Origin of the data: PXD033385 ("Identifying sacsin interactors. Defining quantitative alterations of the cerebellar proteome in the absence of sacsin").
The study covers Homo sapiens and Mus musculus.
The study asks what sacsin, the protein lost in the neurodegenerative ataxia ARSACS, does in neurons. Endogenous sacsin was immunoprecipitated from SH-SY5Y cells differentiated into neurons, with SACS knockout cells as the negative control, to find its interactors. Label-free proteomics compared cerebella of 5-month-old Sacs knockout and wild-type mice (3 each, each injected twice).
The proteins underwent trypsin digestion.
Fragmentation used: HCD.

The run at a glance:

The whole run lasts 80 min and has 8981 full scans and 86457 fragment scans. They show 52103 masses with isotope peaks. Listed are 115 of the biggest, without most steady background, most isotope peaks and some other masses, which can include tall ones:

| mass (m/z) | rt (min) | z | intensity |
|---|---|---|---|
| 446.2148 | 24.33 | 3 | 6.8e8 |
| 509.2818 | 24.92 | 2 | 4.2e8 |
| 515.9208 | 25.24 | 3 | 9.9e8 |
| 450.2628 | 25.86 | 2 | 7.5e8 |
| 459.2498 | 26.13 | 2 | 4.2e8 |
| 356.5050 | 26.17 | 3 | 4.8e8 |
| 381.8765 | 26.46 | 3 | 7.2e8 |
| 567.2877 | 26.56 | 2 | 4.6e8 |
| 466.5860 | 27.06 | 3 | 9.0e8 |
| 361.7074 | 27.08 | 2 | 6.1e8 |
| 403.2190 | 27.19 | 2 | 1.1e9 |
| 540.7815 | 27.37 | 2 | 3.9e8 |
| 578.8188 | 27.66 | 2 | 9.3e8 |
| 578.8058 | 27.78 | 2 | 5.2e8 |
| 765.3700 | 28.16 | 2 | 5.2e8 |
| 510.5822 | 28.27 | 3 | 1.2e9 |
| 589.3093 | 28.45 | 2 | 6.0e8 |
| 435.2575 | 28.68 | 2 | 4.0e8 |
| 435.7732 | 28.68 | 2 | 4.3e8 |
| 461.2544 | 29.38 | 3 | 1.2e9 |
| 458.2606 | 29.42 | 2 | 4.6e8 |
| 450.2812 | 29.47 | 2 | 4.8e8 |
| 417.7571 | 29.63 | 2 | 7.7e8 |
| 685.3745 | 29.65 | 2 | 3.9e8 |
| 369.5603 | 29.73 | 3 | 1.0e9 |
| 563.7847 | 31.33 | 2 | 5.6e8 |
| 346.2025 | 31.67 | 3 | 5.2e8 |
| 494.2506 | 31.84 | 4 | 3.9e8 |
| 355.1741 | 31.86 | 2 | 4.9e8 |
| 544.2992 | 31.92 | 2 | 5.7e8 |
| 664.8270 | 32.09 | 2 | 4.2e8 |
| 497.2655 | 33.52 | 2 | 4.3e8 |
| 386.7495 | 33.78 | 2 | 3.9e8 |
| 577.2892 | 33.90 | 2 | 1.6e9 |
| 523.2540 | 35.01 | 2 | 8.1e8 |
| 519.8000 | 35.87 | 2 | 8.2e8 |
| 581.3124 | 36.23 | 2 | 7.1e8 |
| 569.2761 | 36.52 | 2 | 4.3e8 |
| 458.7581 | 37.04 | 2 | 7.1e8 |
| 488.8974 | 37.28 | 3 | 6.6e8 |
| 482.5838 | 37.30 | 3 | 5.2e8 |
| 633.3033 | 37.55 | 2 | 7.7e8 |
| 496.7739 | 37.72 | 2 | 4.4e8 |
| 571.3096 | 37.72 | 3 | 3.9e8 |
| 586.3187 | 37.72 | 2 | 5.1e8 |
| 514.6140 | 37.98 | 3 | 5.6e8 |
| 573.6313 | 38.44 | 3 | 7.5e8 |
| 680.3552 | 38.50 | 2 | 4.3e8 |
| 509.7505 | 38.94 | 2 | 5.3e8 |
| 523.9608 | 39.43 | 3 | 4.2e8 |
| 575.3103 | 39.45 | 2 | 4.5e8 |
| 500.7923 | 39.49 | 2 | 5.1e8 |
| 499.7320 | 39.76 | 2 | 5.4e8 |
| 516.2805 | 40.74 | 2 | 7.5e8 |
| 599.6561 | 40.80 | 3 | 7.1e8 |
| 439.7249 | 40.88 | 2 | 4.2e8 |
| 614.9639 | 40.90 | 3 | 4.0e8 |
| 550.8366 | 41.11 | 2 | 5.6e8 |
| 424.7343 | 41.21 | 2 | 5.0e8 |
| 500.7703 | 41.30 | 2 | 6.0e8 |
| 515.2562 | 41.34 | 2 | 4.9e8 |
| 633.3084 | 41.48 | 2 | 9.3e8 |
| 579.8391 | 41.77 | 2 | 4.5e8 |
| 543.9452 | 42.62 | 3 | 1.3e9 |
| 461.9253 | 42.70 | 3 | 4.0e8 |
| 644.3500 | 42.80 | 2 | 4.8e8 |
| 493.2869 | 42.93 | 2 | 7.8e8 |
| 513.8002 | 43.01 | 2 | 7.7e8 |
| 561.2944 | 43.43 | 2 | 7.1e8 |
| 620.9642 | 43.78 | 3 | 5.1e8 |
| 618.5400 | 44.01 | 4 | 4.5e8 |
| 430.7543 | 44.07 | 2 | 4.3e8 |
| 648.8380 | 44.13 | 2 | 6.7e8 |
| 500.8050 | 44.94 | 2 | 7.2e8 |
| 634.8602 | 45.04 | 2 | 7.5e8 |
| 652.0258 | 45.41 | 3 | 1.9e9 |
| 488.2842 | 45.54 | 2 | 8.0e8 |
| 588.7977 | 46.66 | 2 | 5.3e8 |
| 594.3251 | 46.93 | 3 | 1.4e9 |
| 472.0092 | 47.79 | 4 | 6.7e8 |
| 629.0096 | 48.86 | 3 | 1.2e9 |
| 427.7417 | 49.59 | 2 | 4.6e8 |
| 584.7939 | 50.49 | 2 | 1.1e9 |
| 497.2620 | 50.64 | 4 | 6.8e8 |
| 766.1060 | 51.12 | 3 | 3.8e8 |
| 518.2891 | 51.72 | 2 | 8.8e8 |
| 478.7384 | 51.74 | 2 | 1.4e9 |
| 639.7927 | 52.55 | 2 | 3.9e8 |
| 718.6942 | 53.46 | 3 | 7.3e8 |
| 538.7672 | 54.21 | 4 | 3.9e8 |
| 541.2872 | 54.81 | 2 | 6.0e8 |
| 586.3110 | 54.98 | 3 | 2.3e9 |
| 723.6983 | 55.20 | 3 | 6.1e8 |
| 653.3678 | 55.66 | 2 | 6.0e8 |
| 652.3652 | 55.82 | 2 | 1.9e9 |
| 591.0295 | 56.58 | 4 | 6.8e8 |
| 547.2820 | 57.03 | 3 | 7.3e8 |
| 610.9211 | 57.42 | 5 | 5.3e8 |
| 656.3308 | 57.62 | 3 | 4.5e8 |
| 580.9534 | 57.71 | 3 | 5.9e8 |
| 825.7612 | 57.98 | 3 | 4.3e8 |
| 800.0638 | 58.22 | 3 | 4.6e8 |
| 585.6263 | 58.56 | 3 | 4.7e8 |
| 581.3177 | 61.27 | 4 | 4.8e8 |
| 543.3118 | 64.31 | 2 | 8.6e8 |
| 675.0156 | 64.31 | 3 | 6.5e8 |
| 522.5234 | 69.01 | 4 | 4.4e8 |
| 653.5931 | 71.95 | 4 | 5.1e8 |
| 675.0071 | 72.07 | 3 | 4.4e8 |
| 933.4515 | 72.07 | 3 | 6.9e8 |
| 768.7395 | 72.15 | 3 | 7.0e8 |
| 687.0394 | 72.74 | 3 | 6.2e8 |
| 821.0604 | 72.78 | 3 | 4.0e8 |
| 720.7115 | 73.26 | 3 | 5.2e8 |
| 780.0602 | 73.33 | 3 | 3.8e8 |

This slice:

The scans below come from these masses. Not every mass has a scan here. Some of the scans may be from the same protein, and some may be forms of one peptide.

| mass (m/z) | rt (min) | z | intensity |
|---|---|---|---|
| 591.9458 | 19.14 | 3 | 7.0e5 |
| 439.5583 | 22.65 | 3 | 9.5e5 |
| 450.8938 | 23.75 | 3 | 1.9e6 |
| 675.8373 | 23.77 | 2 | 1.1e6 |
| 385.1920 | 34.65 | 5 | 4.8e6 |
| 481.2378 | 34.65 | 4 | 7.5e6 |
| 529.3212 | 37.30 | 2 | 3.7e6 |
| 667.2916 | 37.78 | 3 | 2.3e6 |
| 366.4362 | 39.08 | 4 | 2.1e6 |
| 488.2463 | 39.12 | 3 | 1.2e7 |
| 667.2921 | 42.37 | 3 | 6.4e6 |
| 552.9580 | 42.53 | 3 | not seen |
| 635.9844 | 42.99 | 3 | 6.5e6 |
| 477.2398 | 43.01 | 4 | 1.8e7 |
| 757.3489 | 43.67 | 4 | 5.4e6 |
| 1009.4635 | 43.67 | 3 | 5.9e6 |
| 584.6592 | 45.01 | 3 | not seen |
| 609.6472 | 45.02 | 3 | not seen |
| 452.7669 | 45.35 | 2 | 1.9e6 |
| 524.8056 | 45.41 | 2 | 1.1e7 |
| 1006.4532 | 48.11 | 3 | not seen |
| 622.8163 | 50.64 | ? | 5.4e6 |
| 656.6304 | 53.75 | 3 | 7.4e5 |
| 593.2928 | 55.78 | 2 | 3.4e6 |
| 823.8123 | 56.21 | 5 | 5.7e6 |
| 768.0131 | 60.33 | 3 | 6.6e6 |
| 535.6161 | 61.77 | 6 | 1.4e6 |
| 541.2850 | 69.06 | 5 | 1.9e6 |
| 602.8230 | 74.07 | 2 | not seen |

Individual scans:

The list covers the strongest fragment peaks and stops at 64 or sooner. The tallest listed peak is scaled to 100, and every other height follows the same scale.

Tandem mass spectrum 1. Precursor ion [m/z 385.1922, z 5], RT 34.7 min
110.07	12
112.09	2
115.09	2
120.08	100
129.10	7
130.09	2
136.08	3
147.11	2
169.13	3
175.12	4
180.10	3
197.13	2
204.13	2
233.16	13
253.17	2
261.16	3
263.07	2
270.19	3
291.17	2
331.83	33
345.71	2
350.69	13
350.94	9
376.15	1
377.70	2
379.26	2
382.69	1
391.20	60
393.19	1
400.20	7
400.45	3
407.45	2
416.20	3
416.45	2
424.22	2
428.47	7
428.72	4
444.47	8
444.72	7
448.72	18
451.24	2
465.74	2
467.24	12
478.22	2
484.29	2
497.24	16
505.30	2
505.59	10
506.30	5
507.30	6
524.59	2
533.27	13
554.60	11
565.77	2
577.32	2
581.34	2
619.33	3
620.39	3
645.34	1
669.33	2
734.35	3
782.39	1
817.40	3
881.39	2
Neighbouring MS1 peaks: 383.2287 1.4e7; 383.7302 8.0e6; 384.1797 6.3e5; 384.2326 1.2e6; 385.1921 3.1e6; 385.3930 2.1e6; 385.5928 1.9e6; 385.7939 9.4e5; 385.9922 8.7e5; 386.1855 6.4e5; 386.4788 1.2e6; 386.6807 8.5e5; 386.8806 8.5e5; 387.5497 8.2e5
Assignment: FLM[+15.9949]DLRHPDFRESSR
ID confidence: high
Peak identities:
110.07	immonium H
112.09	immonium R-17
120.08	immonium F
175.12	y1
233.16	a2
261.16	b2
263.07	int M[+15.9949]D
270.19	int LR
331.83	y8^3
382.69	y6-17^2
391.20	y6^2
448.72	y7^2
467.24	y11^3
478.22	y4
497.24	y8^2
505.59	y12^3
554.60	y13^3
565.77	y9^2

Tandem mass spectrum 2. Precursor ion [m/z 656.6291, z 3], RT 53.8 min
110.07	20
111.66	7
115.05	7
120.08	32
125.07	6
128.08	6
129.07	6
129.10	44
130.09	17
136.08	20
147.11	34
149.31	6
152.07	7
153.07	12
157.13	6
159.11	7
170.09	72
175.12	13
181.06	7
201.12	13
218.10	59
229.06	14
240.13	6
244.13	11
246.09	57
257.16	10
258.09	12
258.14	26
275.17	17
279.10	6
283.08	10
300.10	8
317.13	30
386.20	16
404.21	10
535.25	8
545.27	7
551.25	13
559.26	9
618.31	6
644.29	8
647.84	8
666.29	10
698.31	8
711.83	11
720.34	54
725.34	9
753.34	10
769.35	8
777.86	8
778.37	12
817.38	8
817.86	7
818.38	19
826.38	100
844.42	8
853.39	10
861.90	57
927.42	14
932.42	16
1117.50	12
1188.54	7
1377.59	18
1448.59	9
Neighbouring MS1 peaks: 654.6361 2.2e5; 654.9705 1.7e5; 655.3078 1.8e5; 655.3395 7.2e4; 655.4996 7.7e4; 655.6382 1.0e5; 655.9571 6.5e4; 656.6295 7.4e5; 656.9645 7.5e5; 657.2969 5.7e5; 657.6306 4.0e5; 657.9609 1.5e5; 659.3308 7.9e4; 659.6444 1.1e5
Assignment: NMAPDLRQDFNMMEQK
ID confidence: high
Peak identities:
120.08	immonium F
129.10	y1-18
130.09	y1-17
147.11	y1
218.10	a2
229.06	b2-17
246.09	b2
257.16	y2-18
258.14	y2-17
275.17	y2
300.10	b3-17
317.13	b3
386.20	y3-18
404.21	y3
535.25	y4
551.25	y13^3
666.29	y5
711.83	y11-17^2
720.34	y11^2
777.86	y12^2
778.37	y12^2 13C
817.38	y13-18^2
817.86	y13-17^2
826.38	y13^2
853.39	y14-17^2
861.90	y14^2
1188.54	b10

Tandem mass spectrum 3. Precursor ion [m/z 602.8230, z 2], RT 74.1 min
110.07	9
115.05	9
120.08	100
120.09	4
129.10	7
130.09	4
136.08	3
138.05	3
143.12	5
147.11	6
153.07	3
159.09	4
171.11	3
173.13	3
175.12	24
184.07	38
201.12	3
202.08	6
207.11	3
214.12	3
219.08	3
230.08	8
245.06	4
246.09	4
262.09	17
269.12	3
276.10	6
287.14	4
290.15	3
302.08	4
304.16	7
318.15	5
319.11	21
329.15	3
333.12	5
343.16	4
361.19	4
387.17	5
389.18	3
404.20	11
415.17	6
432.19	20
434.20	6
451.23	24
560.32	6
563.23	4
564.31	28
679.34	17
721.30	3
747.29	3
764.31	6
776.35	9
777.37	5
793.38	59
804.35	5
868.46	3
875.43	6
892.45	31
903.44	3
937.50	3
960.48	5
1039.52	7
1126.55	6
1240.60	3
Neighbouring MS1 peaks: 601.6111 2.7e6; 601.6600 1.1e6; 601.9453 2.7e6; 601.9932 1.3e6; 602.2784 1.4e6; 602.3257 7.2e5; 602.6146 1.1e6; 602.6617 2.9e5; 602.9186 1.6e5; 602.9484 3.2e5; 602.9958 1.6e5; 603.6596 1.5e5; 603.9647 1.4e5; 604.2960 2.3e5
Assignment: no confident match

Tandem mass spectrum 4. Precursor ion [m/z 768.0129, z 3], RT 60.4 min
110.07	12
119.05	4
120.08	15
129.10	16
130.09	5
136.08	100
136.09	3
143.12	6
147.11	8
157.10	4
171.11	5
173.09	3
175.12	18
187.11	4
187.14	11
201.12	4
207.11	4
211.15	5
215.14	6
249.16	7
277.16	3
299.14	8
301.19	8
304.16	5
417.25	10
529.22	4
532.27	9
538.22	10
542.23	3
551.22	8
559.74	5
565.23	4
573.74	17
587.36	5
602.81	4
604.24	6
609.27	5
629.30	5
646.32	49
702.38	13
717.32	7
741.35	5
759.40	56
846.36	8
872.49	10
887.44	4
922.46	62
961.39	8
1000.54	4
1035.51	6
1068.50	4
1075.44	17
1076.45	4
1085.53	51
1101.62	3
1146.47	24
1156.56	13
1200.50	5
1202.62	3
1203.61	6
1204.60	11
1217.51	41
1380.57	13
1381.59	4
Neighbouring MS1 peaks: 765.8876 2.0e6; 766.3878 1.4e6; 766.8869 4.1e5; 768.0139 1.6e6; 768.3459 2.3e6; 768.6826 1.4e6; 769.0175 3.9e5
Assignment: SSEYHLEDNAAYYLNDLER
ID confidence: high
Peak identities:
110.07	immonium H
136.08	immonium Y
175.12	y1
249.16	int YL-28
277.16	int YL
304.16	y2
417.25	y3
529.22	b9-18^2
532.27	y4
538.22	b9^2
565.23	b10-17^2
573.74	b10^2
604.24	b5
609.27	b11^2
646.32	y5
717.32	b6
759.40	y6
846.36	b7
922.46	y7
961.39	b8
1068.50	y8-17
1075.44	b9
1085.53	y8
1146.47	b10
1156.56	y9
1217.51	b11
1380.57	b12

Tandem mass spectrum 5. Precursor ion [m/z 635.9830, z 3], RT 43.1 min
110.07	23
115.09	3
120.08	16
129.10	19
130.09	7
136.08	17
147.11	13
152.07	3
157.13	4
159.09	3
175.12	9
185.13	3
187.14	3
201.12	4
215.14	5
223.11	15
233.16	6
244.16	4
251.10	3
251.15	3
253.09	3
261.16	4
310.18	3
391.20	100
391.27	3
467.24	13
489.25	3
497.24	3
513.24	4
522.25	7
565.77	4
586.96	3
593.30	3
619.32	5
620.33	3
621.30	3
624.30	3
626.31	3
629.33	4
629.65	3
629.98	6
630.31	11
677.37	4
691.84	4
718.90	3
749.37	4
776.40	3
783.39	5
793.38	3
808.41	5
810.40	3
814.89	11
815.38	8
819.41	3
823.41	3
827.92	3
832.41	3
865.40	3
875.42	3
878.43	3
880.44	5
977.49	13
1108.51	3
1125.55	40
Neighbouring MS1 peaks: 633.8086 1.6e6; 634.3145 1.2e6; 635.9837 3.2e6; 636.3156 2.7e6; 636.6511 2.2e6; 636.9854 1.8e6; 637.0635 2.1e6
Relative to scan 1, this peptide measures about 16.00 Da lighter. Shared peaks include that scan's b2, y1, y6^2, y8^2 and y9^2.
Assignment: FLMDLRHPDFRESSR
ID confidence: fairly high
Peak identities:
110.07	immonium H
120.08	immonium F
175.12	y1
233.16	a2
261.16	b2
391.20	y6^2
497.24	y8^2
565.77	y9^2
586.96	y14^3
629.98	precursor-18^3
630.31	precursor-17^3
691.84	y11-17^2
749.37	y12-17^2
776.40	b6
814.89	y13-17^2
823.41	y13^2
1108.51	b9-17
1125.55	b9

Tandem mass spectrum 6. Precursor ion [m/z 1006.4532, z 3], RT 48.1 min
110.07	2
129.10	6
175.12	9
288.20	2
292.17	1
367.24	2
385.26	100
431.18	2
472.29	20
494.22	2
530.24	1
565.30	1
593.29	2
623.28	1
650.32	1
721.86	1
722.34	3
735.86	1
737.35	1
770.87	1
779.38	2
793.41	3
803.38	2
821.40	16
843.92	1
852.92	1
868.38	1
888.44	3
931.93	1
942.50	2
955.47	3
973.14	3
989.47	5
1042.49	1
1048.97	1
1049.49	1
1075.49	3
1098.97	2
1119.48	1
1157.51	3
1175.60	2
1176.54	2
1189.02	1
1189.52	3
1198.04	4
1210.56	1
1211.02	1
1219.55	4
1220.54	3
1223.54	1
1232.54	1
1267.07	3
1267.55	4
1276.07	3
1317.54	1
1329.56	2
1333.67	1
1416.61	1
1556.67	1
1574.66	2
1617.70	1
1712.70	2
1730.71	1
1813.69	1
Assignment: KYSDVEVPASVTGHSFASDGDSGTC[+47.9847]SPLR
ID confidence: fairly high
Peak identities:
110.07	immonium H
175.12	y1
288.20	y2
292.17	b2
367.24	y3-18
385.26	y3
472.29	y4
494.22	b4
565.30	a5
593.29	b5
623.28	y5
722.34	b6
735.86	b14^2
770.87	b15-17^2
779.38	b15^2
793.41	a7
803.38	b7-18
821.40	b7
843.92	b16-18^2
852.92	b16^2
868.38	y8
888.44	b17^2
989.47	b19^2
1075.49	b21^2
1098.97	y22^2
1175.60	b11
1189.02	b24-18^2
1189.52	b24-17^2
1198.04	b24^2
1333.67	b13

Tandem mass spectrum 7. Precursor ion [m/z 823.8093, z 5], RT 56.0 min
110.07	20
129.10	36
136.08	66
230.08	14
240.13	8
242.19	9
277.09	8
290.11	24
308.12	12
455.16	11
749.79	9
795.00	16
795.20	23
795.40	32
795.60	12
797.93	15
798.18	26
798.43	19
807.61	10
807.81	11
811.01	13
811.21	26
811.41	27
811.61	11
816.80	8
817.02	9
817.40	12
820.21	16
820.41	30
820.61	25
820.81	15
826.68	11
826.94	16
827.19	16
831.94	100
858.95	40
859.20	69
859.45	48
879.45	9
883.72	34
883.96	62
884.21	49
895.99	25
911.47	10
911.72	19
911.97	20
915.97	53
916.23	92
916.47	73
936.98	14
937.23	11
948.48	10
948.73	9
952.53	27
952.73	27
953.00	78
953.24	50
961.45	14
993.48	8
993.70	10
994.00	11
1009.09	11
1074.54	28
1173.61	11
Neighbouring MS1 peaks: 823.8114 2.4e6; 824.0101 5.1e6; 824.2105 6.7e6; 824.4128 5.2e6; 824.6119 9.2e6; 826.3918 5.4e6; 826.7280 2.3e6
Assignment: GSYM[+15.9949]EVEDNRSQVETEDLILKPGVVHVIDIDRGEEK
ID confidence: fairly high
Peak identities:
110.07	immonium H
129.10	y1-18
136.08	immonium Y
290.11	b3-18
308.12	b3
455.16	b4
795.00	y34^5
795.20	y34^5 13C
795.40	y34^5 13C2
795.60	y34^5 13C3
811.01	precursor-64^5
811.21	precursor-64^5 13C
811.41	precursor-64^5 13C2
811.61	precursor-64^5 13C3
820.21	precursor-18^5
820.41	precursor-17^5
820.61	precursor-17^5 13C
820.81	precursor-17^5 13C2
831.94	y15^2
895.99	y16^2
952.53	y17^2
961.45	y8
1009.09	y18^2
1074.54	y9
1173.61	y10

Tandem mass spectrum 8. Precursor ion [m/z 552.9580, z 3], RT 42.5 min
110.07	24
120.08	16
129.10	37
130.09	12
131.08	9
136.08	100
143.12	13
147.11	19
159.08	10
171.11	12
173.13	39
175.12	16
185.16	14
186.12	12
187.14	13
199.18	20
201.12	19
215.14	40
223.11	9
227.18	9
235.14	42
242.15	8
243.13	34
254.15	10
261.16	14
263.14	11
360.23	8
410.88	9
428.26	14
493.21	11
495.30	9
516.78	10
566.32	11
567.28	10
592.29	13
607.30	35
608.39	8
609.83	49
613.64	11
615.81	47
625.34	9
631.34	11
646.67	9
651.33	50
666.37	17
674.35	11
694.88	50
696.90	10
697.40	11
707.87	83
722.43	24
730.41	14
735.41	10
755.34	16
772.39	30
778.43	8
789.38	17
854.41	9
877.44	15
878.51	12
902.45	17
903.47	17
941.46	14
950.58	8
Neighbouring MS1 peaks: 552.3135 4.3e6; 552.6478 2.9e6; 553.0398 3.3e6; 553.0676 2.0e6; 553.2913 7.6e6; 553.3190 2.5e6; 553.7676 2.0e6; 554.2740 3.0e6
Assignment: LEIAPPFRPRPC[+47.9847]GR
ID confidence: very low
Peak identities:
120.08	immonium F
175.12	y1
215.14	a2
243.13	b2
567.28	y9^2
607.30	y10-17^2
615.81	y10^2
651.33	y11^2
707.87	y12^2
772.39	y13^2

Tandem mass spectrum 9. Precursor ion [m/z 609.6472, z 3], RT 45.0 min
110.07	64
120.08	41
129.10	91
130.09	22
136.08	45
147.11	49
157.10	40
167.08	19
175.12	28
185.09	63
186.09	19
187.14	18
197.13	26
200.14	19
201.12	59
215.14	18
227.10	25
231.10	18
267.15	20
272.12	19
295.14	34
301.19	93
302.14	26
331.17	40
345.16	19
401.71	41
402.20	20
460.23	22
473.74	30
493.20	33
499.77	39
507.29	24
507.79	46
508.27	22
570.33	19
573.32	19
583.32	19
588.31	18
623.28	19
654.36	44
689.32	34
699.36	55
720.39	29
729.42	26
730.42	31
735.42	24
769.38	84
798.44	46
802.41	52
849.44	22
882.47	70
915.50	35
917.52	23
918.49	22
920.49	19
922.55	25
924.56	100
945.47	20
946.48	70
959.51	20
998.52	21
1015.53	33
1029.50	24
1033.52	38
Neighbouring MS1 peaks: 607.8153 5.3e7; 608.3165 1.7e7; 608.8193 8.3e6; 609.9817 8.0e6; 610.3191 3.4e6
Assignment: DLKLDNVM[+15.9949]LDAEGHIK
ID confidence: fairly high
Peak identities:
110.07	immonium H
129.10	y1-18
130.09	y1-17
147.11	y1
201.12	a2
583.32	y5
654.36	y6
699.36	b6
769.38	y7
798.44	b7
882.47	y8
945.47	b8
1029.50	y9

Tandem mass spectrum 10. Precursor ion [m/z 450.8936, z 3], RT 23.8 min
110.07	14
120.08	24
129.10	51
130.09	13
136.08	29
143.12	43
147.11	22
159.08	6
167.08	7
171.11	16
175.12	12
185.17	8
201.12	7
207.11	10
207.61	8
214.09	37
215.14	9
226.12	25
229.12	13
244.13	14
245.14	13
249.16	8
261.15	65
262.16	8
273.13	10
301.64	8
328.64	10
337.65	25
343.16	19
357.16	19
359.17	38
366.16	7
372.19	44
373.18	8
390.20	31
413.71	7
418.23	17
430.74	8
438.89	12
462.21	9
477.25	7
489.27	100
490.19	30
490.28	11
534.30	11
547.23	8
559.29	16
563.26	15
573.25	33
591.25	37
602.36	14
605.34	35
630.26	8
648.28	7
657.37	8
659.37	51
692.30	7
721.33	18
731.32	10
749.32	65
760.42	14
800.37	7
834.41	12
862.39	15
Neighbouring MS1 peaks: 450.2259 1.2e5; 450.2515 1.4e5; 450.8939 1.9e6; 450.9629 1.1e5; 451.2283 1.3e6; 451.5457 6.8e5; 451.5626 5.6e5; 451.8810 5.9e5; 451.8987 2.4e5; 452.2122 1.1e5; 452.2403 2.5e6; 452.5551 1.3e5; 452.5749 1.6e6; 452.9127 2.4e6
Assignment: SRDMTTGIVENK
ID confidence: high
Peak identities:
129.10	y1-18
130.09	y1-17
143.12	int GI-28
147.11	y1
159.08	int TG
171.11	int GI
201.12	int VE-28
229.12	int VE
244.13	y2-17
245.14	y4^2
261.15	y2
337.65	b6-18^2
343.16	int VEN
359.17	b3
366.16	b7-18^2
372.19	y3-18
373.18	y3-17
390.20	y3
489.27	y4
563.26	a5
573.25	b5-18
591.25	b5
602.36	y5
659.37	y6
692.30	b6
721.33	a7
731.32	b7-18
749.32	b7
760.42	y7

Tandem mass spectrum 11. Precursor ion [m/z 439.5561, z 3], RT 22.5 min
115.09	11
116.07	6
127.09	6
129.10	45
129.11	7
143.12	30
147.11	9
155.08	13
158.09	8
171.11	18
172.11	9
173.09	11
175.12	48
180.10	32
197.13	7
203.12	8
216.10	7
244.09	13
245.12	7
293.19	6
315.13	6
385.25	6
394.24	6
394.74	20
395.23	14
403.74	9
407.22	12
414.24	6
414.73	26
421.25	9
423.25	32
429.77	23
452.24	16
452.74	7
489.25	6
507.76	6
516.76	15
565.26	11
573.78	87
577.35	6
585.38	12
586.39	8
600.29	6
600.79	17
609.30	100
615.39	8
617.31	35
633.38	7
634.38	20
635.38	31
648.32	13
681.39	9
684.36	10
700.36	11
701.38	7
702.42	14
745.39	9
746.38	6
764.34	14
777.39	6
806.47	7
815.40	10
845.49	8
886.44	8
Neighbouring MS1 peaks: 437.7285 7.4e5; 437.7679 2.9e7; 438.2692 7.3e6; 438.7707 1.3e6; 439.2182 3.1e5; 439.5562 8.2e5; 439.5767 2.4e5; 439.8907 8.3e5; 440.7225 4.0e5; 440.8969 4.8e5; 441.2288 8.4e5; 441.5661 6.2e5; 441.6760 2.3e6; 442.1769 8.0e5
Assignment: VANEAMC[+57.0215]RPIR
ID confidence: high
Peak identities:
129.11	immonium R
143.12	a2
158.09	y1-17
171.11	b2
175.12	y1
216.10	int NE-28
244.09	int NE
315.13	int ANE
385.25	y3
452.24	y7^2
507.76	y8-18^2
516.76	y8^2
565.26	y9-17^2
573.78	y9^2
600.29	y10-18^2
600.79	y10-17^2
609.30	y10^2
684.36	y5-17
701.38	y5
815.40	y6-17
886.44	y7-17

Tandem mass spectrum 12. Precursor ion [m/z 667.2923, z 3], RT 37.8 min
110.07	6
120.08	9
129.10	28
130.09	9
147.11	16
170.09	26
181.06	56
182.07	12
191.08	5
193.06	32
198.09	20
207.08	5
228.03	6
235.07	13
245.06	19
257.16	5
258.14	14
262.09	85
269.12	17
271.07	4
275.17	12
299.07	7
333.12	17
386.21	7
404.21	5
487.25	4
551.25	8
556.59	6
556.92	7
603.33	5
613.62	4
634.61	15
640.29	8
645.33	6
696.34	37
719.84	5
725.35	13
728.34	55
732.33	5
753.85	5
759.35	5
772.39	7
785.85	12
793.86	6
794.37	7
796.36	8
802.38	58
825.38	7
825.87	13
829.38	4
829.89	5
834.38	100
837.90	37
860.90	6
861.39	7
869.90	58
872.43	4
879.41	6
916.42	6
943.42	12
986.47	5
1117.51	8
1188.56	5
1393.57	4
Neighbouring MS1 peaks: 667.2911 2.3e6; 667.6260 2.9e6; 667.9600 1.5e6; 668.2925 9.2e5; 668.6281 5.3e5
Compared with scan 2, this peptide measures about 31.99 Da heavier. Recurring here: scan 2's y1, y2 and y3.
Assignment: NM[+15.9949]APDLRQDFNMM[+15.9949]EQK
ID confidence: medium
Also possible: NM[+15.9949]APDLRQDFNM[+15.9949]MEQK [very low]
The doubt is over which residue is modified.
Peak identities for the first candidate:
120.08	immonium F
129.10	y1-18
130.09	y1-17
147.11	y1
198.09	b2-64
245.06	b2-17
257.16	y2-18
258.14	y2-17
262.09	b2
269.12	b3-64
275.17	y2
333.12	b3
386.21	y3-18
404.21	y3
487.25	y4-64
551.25	y4
556.59	y13^3
556.92	y13^3 13C
696.34	y11-64^2
728.34	y11^2
732.33	y6-64
753.85	y12-64^2
785.85	y12^2
802.38	y13-64^2
825.38	y13-18^2
825.87	y13-17^2
834.38	y13^2
837.90	y14-64^2
860.90	y14-18^2
861.39	y14-17^2
869.90	y14^2
943.42	y15^2

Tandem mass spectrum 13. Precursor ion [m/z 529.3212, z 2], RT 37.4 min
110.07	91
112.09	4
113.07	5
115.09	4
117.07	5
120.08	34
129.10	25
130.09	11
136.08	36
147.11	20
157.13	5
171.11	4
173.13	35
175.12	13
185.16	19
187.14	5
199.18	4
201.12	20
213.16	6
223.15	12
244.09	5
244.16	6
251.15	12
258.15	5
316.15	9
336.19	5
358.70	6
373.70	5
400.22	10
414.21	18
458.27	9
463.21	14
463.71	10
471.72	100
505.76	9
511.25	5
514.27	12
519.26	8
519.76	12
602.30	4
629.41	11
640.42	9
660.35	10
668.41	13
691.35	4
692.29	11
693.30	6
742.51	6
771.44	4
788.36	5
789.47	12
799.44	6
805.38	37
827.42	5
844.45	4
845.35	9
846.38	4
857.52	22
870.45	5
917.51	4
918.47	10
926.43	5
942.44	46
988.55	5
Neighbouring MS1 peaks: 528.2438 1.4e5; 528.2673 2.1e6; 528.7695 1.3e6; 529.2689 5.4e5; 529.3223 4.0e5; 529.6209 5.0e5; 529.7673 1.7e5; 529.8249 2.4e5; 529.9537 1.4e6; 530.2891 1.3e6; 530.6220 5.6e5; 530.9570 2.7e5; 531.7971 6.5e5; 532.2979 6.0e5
Assignment: SLDINVLRK
ID confidence: high
Peak identities:
112.09	immonium R-17
129.10	y1-18
130.09	y1-17
147.11	y1
173.13	a2
201.12	b2
316.15	b3
629.41	y5
857.52	y7

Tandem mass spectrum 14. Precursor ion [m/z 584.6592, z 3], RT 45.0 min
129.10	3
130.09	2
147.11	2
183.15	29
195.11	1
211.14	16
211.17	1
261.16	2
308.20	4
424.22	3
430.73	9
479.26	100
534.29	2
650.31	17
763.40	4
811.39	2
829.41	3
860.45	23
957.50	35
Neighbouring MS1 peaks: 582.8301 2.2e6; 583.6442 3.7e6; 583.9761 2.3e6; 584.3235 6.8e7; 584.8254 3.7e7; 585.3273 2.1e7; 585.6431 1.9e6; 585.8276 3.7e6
Assignment: KKVNPDLPIATEPSSR
ID confidence: low
Peak identities:
129.10	b2^2
183.15	int LP-28
211.14	int LP
430.73	y8^2
479.26	y9^2
860.45	y8
957.50	y9

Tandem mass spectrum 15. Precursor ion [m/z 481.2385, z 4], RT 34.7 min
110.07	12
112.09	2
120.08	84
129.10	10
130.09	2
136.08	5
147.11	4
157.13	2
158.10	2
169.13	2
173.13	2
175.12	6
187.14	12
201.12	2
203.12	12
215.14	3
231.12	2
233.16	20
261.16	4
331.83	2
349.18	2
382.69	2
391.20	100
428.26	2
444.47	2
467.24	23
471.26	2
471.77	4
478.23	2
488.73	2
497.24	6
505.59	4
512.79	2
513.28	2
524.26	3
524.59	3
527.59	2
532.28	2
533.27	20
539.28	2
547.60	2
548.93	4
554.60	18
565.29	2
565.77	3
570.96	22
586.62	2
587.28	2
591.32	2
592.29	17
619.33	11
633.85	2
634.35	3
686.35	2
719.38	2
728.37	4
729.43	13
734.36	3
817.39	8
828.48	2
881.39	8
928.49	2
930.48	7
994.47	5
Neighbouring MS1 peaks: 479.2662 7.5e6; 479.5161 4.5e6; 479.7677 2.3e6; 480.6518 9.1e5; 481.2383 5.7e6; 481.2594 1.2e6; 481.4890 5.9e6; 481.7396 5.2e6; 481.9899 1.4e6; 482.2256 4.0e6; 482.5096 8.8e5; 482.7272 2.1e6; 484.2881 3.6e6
The same neutral mass as scan 1, in a different charge state and at about the same time. The peaks in common include scan 1's y4, y6^2, y8^2, y8^3, y9^2, y11^3, y12^3 and y13^3.
Assignment: FLM[+15.9949]DLRHPDFRESSR
ID confidence: high
Peak identities:
110.07	immonium H
112.09	immonium R-17
120.08	immonium F
175.12	y1
233.16	a2
261.16	b2
331.83	y8^3
349.18	y3
382.69	y6-17^2
391.20	y6^2
444.47	y14^4
467.24	y11^3
478.23	y4
488.73	y8-17^2
497.24	y8^2
505.59	y12^3
554.60	y13^3
565.77	y9^2
592.29	y14^3

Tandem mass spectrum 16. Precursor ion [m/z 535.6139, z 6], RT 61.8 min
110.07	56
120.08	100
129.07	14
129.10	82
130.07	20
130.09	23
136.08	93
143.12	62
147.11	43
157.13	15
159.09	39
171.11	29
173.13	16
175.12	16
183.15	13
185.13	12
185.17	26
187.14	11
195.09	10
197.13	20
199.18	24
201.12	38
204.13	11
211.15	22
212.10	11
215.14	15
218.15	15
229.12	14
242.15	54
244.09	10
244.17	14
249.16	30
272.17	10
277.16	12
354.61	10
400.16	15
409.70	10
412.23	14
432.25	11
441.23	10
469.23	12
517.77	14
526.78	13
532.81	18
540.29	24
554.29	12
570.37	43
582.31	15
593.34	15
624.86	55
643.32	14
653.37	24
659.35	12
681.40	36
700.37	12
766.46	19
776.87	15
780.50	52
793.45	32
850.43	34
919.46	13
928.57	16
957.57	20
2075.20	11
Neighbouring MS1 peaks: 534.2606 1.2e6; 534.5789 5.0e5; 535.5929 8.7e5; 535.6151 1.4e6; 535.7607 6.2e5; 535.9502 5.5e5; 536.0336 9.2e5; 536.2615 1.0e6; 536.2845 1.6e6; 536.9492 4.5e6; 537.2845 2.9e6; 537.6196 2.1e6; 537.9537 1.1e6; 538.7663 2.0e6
Assignment: AVM[+15.9949]EALREEGFPIRPHYFWPLLAGHQK
ID confidence: fairly high
Peak identities:
110.07	immonium H
120.08	immonium F
129.10	y1-18
130.09	y1-17
136.08	immonium Y
143.12	a2
147.11	y1
159.09	immonium W
171.11	b2
242.15	int LAG
412.23	y3
432.25	y8^2
540.29	y5
653.37	y6
766.46	y7

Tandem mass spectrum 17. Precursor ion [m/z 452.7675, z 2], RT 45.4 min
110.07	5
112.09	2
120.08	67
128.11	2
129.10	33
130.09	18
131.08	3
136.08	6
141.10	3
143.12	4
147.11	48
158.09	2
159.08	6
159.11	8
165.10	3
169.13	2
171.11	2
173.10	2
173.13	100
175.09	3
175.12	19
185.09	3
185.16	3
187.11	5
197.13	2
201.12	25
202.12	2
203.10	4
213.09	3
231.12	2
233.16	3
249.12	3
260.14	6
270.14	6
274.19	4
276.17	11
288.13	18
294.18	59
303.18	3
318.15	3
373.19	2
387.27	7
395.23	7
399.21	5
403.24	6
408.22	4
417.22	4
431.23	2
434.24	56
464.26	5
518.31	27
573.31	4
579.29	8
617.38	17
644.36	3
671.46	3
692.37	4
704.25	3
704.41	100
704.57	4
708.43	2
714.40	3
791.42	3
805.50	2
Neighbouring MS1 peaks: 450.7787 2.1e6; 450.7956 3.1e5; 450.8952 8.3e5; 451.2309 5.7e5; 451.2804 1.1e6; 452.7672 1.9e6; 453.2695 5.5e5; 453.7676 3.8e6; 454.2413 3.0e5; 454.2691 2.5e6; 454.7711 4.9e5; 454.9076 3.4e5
Assignment: SLSVMLVR
ID confidence: high
Peak identities:
112.09	immonium R-17
158.09	y1-17
173.13	a2
175.12	y1
201.12	b2
202.12	b2 13C
270.14	b3-18
274.19	y2
318.15	int SVM
387.27	y3
431.23	int LSVM
518.31	y4
617.38	y5
704.41	y6

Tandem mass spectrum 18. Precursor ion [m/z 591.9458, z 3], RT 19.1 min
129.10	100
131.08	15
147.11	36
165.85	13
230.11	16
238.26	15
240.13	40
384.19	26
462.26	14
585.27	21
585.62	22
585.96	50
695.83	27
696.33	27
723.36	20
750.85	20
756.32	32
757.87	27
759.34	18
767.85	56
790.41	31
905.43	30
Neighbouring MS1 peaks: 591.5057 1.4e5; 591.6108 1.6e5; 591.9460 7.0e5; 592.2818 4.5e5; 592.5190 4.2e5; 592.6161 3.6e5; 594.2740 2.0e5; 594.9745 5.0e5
Assignment: [-17.0265]-QKGSEENLDETREQK
ID confidence: fairly high
Peak identities:
129.10	y1-18
147.11	y1
240.13	b2
384.19	b4
695.83	y11^2
696.33	y11^2 13C
756.32	b7
759.34	y13-17^2
767.85	y13^2
790.41	y6
905.43	y7

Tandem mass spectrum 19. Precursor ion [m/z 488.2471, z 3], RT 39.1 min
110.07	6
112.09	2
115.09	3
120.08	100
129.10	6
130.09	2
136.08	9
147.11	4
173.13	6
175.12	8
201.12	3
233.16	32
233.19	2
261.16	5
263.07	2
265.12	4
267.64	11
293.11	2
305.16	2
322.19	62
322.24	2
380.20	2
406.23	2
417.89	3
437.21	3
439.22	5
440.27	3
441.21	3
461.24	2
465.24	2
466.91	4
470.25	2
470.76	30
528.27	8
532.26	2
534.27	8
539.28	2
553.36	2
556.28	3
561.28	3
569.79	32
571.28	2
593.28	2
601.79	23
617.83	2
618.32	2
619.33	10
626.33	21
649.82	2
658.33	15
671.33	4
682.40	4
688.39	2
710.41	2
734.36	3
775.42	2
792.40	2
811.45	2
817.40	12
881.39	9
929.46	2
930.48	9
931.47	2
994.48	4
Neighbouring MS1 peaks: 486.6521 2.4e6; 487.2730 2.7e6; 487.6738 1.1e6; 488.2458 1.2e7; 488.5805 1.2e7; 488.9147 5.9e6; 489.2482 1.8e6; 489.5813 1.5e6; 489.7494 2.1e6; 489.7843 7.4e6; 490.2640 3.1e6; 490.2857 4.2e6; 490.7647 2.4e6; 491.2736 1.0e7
Against scan 1, this peptide measures about 459.21 Da lighter. Shared peaks include scan 1's b2 and y1. Moved by the same mass, divided by the ion's charge: that scan's y8^2 to 267.64 (y4^2 here).
Assignment: FLM[+15.9949]DLRHPDFR
ID confidence: high
Peak identities:
110.07	immonium H
112.09	immonium R-17
120.08	immonium F
175.12	y1
233.16	a2
261.16	b2
263.07	int M[+15.9949]D
267.64	y4^2
305.16	y2-17
322.19	y2
380.20	a3
437.21	y3
439.22	y10^3
465.24	b7^2
466.91	precursor-64^3
470.76	y7^2
528.27	y8^2
532.26	int M[+15.9949]DLR
534.27	y4
569.79	y9-64^2
571.28	b9^2
593.28	y9-17^2
601.79	y9^2
626.33	y10-64^2
649.82	y10-17^2
658.33	y10^2
671.33	y5
929.46	b7

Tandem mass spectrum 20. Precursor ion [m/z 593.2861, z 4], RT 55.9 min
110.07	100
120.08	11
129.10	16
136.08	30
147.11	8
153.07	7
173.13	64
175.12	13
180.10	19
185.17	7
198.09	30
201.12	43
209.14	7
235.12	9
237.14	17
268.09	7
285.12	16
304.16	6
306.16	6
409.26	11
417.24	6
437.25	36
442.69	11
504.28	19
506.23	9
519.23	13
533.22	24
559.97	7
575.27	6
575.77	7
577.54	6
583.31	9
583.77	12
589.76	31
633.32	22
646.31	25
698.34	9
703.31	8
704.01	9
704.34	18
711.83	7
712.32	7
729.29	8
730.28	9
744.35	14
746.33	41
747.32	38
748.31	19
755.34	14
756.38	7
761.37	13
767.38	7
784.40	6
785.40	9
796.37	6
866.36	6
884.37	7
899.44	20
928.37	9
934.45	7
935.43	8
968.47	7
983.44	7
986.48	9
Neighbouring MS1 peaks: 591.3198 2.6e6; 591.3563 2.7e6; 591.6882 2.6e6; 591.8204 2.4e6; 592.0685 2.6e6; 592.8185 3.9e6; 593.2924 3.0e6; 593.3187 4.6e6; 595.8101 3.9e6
Assignment: YERDSNYHLLMSVQESLER with an M+1 precursor
ID confidence: fairly high
Peak identities:
110.07	immonium H
136.08	immonium Y
173.13	int SL-28
175.12	y1
201.12	int SL
304.16	y2
417.24	y3
504.28	y4
533.22	b8^2
589.76	b9^2
633.32	y5
646.31	b10^2
703.31	b11-17^2
711.83	b11^2
744.35	y6-17
746.33	b12-18^2
747.32	b6-18
755.34	b12^2
761.37	y6
796.37	b13-17^2
928.37	b7

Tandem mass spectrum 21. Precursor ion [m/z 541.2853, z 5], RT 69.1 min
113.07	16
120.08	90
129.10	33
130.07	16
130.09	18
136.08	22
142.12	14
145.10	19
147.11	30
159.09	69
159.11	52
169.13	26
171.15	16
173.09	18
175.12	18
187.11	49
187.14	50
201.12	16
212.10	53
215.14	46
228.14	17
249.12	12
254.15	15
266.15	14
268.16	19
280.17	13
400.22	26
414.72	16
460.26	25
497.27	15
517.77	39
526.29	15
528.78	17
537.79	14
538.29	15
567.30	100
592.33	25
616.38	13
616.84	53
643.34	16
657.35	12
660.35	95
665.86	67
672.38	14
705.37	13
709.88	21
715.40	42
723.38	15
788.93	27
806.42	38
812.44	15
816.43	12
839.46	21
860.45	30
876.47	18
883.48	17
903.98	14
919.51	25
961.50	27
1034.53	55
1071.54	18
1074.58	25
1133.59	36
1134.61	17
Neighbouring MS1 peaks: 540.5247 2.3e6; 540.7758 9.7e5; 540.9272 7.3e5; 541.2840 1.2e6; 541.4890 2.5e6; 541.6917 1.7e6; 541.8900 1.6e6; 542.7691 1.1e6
Assignment: ATLNPVWNETFVFNLKPGDVERR
ID confidence: high
Peak identities:
120.08	immonium F
145.10	a2
159.09	immonium W
173.09	b2
175.12	y1
268.16	b3-18
280.17	y4^2
400.22	b4
414.72	y7^2
460.26	y3
497.27	b5
526.29	y13^3
592.33	y10^2
657.35	y11-17^2
665.86	y11^2
715.40	y12^2
788.93	y13^2
806.42	y20^3
839.46	y14^2
903.98	y15^2

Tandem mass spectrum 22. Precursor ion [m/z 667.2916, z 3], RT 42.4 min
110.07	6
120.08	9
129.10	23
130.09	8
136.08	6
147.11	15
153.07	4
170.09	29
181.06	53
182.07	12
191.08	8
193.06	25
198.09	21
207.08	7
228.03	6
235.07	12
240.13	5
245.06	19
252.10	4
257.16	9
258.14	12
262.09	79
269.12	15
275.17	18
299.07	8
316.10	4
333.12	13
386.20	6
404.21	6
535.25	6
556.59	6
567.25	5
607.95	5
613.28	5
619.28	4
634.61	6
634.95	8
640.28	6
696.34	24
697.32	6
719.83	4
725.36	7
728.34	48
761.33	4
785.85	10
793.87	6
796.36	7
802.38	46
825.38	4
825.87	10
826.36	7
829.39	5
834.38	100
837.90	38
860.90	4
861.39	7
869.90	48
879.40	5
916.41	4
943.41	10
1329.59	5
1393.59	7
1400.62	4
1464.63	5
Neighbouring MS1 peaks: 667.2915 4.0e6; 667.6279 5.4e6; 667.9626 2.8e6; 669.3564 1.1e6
Relative to scan 2, this peptide measures about 31.99 Da heavier. Recurring here: scan 2's y1, y2, y3 and y4.
Assignment: NM[+15.9949]APDLRQDFNM[+15.9949]MEQK
ID confidence: fairly high
Also possible: NM[+15.9949]APDLRQDFNMM[+15.9949]EQK [very low]
The doubt is over which residue is modified.
Peak identities for the first candidate:
120.08	immonium F
129.10	y1-18
130.09	y1-17
147.11	y1
198.09	b2-64
245.06	b2-17
257.16	y2-18
258.14	y2-17
262.09	b2
269.12	b3-64
275.17	y2
316.10	b3-17
333.12	b3
386.20	y3-18
404.21	y3
535.25	y4
556.59	y13^3
696.34	y11-64^2
719.83	y11-17^2
725.36	int PDLRQD
728.34	y11^2
785.85	y12^2
802.38	y13-64^2
825.38	y13-18^2
825.87	y13-17^2
834.38	y13^2
837.90	y14-64^2
860.90	y14-18^2
861.39	y14-17^2
869.90	y14^2
879.40	y7-64
943.41	y7

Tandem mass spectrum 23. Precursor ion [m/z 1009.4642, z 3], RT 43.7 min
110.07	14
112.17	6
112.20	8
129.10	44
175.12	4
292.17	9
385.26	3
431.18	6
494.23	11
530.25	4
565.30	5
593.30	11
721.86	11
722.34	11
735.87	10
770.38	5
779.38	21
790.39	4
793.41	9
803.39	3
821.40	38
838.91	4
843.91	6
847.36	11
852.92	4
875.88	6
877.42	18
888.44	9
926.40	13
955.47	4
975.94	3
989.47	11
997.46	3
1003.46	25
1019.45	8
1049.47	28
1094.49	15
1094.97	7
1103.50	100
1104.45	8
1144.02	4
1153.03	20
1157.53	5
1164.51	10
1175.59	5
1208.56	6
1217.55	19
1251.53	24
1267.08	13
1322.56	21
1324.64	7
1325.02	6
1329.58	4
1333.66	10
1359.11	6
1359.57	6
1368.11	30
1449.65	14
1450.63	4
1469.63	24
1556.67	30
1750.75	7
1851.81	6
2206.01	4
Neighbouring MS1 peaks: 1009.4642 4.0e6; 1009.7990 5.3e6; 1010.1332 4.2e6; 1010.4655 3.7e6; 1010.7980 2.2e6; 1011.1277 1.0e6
Against scan 6, the neutral mass is about 9.03 Da heavier. Recurring here: that scan's b13, b14^2, b15^2, b16^2, b17^2, b19^2, y1 and y3. Moved by the same mass, divided by the ion's charge: scan 6's y8 to 877.42, y22^2 to 1103.50.
Assignment: KYSDVEVPASVTGHSFASDGDSGTC[+57.0215]SPLR
ID confidence: high
Peak identities:
110.07	immonium H
175.12	y1
292.17	b2
385.26	y3
431.18	int SDVE
494.23	b4
530.25	b10-17^2
565.30	a5
593.30	b5
722.34	b6
735.87	b14^2
770.38	b15-18^2
779.38	b15^2
790.39	y7
793.41	a7
803.39	b7-18
821.40	b7
843.91	b16-18^2
847.36	y16^2
852.92	b16^2
875.88	y17^2
877.42	y8
888.44	b17^2
926.40	y18^2
975.94	y19^2
989.47	b19^2
1003.46	precursor-18^3
1019.45	y20^2
1049.47	y10
1094.49	y22-18^2
1094.97	y22-17^2
1103.50	y22^2
1144.02	y23-18^2
1153.03	y23^2
1164.51	y11
1175.59	b11
1208.56	y24-18^2
1217.55	y24^2
1251.53	y12
1267.08	y25^2
1322.56	y13
1333.66	b13
1359.11	y27-18^2
1368.11	y27^2
1449.65	y28^2
1469.63	y14
1556.67	y15
1750.75	y17
1851.81	y18
2206.01	y22

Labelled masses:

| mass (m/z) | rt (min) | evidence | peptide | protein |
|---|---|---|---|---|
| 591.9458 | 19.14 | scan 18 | [-17.0265]-QKGSEENLDETREQK | Add1 |
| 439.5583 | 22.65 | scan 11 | VANEAMC[+57.0215]RPIR | Oplah |
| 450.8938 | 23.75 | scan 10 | SRDMTTGIVENK | Gnaz |
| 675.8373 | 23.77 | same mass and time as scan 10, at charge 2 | SRDMTTGIVENK | Gnaz |
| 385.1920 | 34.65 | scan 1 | FLM[+15.9949]DLRHPDFRESSR | Stxbp1 |
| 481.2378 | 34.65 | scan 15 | FLM[+15.9949]DLRHPDFRESSR | Stxbp1 |
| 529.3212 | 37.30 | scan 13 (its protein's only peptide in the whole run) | SLDINVLRK | Smap2 (rests on one peptide) |
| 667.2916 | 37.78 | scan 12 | NM[+15.9949]APDLRQDFNMM[+15.9949]EQK (site uncertain) | Add1 |
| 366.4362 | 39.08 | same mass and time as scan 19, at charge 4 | FLM[+15.9949]DLRHPDFR | Stxbp1 |
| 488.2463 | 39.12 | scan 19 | FLM[+15.9949]DLRHPDFR | Stxbp1 |
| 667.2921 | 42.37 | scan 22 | NM[+15.9949]APDLRQDFNM[+15.9949]MEQK (site uncertain) | Add1 |
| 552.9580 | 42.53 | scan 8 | LEIAPPFRPRPC[+47.9847]GR (only a guess) | Prkcg, if the peptide is right |
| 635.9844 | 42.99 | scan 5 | FLMDLRHPDFRESSR | Stxbp1 |
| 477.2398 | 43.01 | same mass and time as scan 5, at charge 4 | FLMDLRHPDFRESSR | Stxbp1 |
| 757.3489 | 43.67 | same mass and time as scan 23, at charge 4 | KYSDVEVPASVTGHSFASDGDSGTC[+57.0215]SPLR | Add1 |
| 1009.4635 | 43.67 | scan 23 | KYSDVEVPASVTGHSFASDGDSGTC[+57.0215]SPLR | Add1 |
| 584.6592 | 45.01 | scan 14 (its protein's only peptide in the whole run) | KKVNPDLPIATEPSSR (uncertain) | ZFR2, if the peptide is right (rests on one peptide) |
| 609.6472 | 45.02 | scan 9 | DLKLDNVM[+15.9949]LDAEGHIK | Prkcg |
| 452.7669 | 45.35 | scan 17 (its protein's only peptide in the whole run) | SLSVMLVR | C1qtnf4 (rests on one peptide) |
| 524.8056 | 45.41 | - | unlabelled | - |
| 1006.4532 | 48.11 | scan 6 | KYSDVEVPASVTGHSFASDGDSGTC[+47.9847]SPLR | Add1 |
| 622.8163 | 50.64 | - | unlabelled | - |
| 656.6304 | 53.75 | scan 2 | NMAPDLRQDFNMMEQK | Add1 |
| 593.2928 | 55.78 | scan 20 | YERDSNYHLLMSVQESLER with an M+1 precursor | Glud1 |
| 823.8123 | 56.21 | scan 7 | GSYM[+15.9949]EVEDNRSQVETEDLILKPGVVHVIDIDRGEEK | Aqp4 |
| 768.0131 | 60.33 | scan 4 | SSEYHLEDNAAYYLNDLER | Gnaz |
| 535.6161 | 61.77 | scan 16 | AVM[+15.9949]EALREEGFPIRPHYFWPLLAGHQK | Lrpprc |
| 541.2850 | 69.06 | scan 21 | ATLNPVWNETFVFNLKPGDVERR | Prkcg |
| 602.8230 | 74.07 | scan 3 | unlabelled | - |

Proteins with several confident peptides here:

- Scans 1, 5, 15 and 19: 2 peptides of Isoform 2 of Syntaxin-binding protein 1 (Stxbp1, O08599-2). These scans cover residues 578-592 of its 603 residues.
- Scans 2, 6, 12, 18, 22 and 23: 3 peptides of Alpha-adducin (Add1, Q9QYC0). These scans cover residues 40-55, 406-434 and 583-597 of its 735 residues.
- Scans 4 and 10: 2 peptides of Guanine nucleotide-binding protein G(z) subunit alpha (Gnaz, O70443). These scans cover residues 144-162 and 178-189 of its 355 residues.
- Scans 9 and 21: 2 peptides of Protein kinase C gamma type (Prkcg, P63318). These scans cover residues 217-239 and 480-495 of its 697 residues. Scan 8 may belong here too.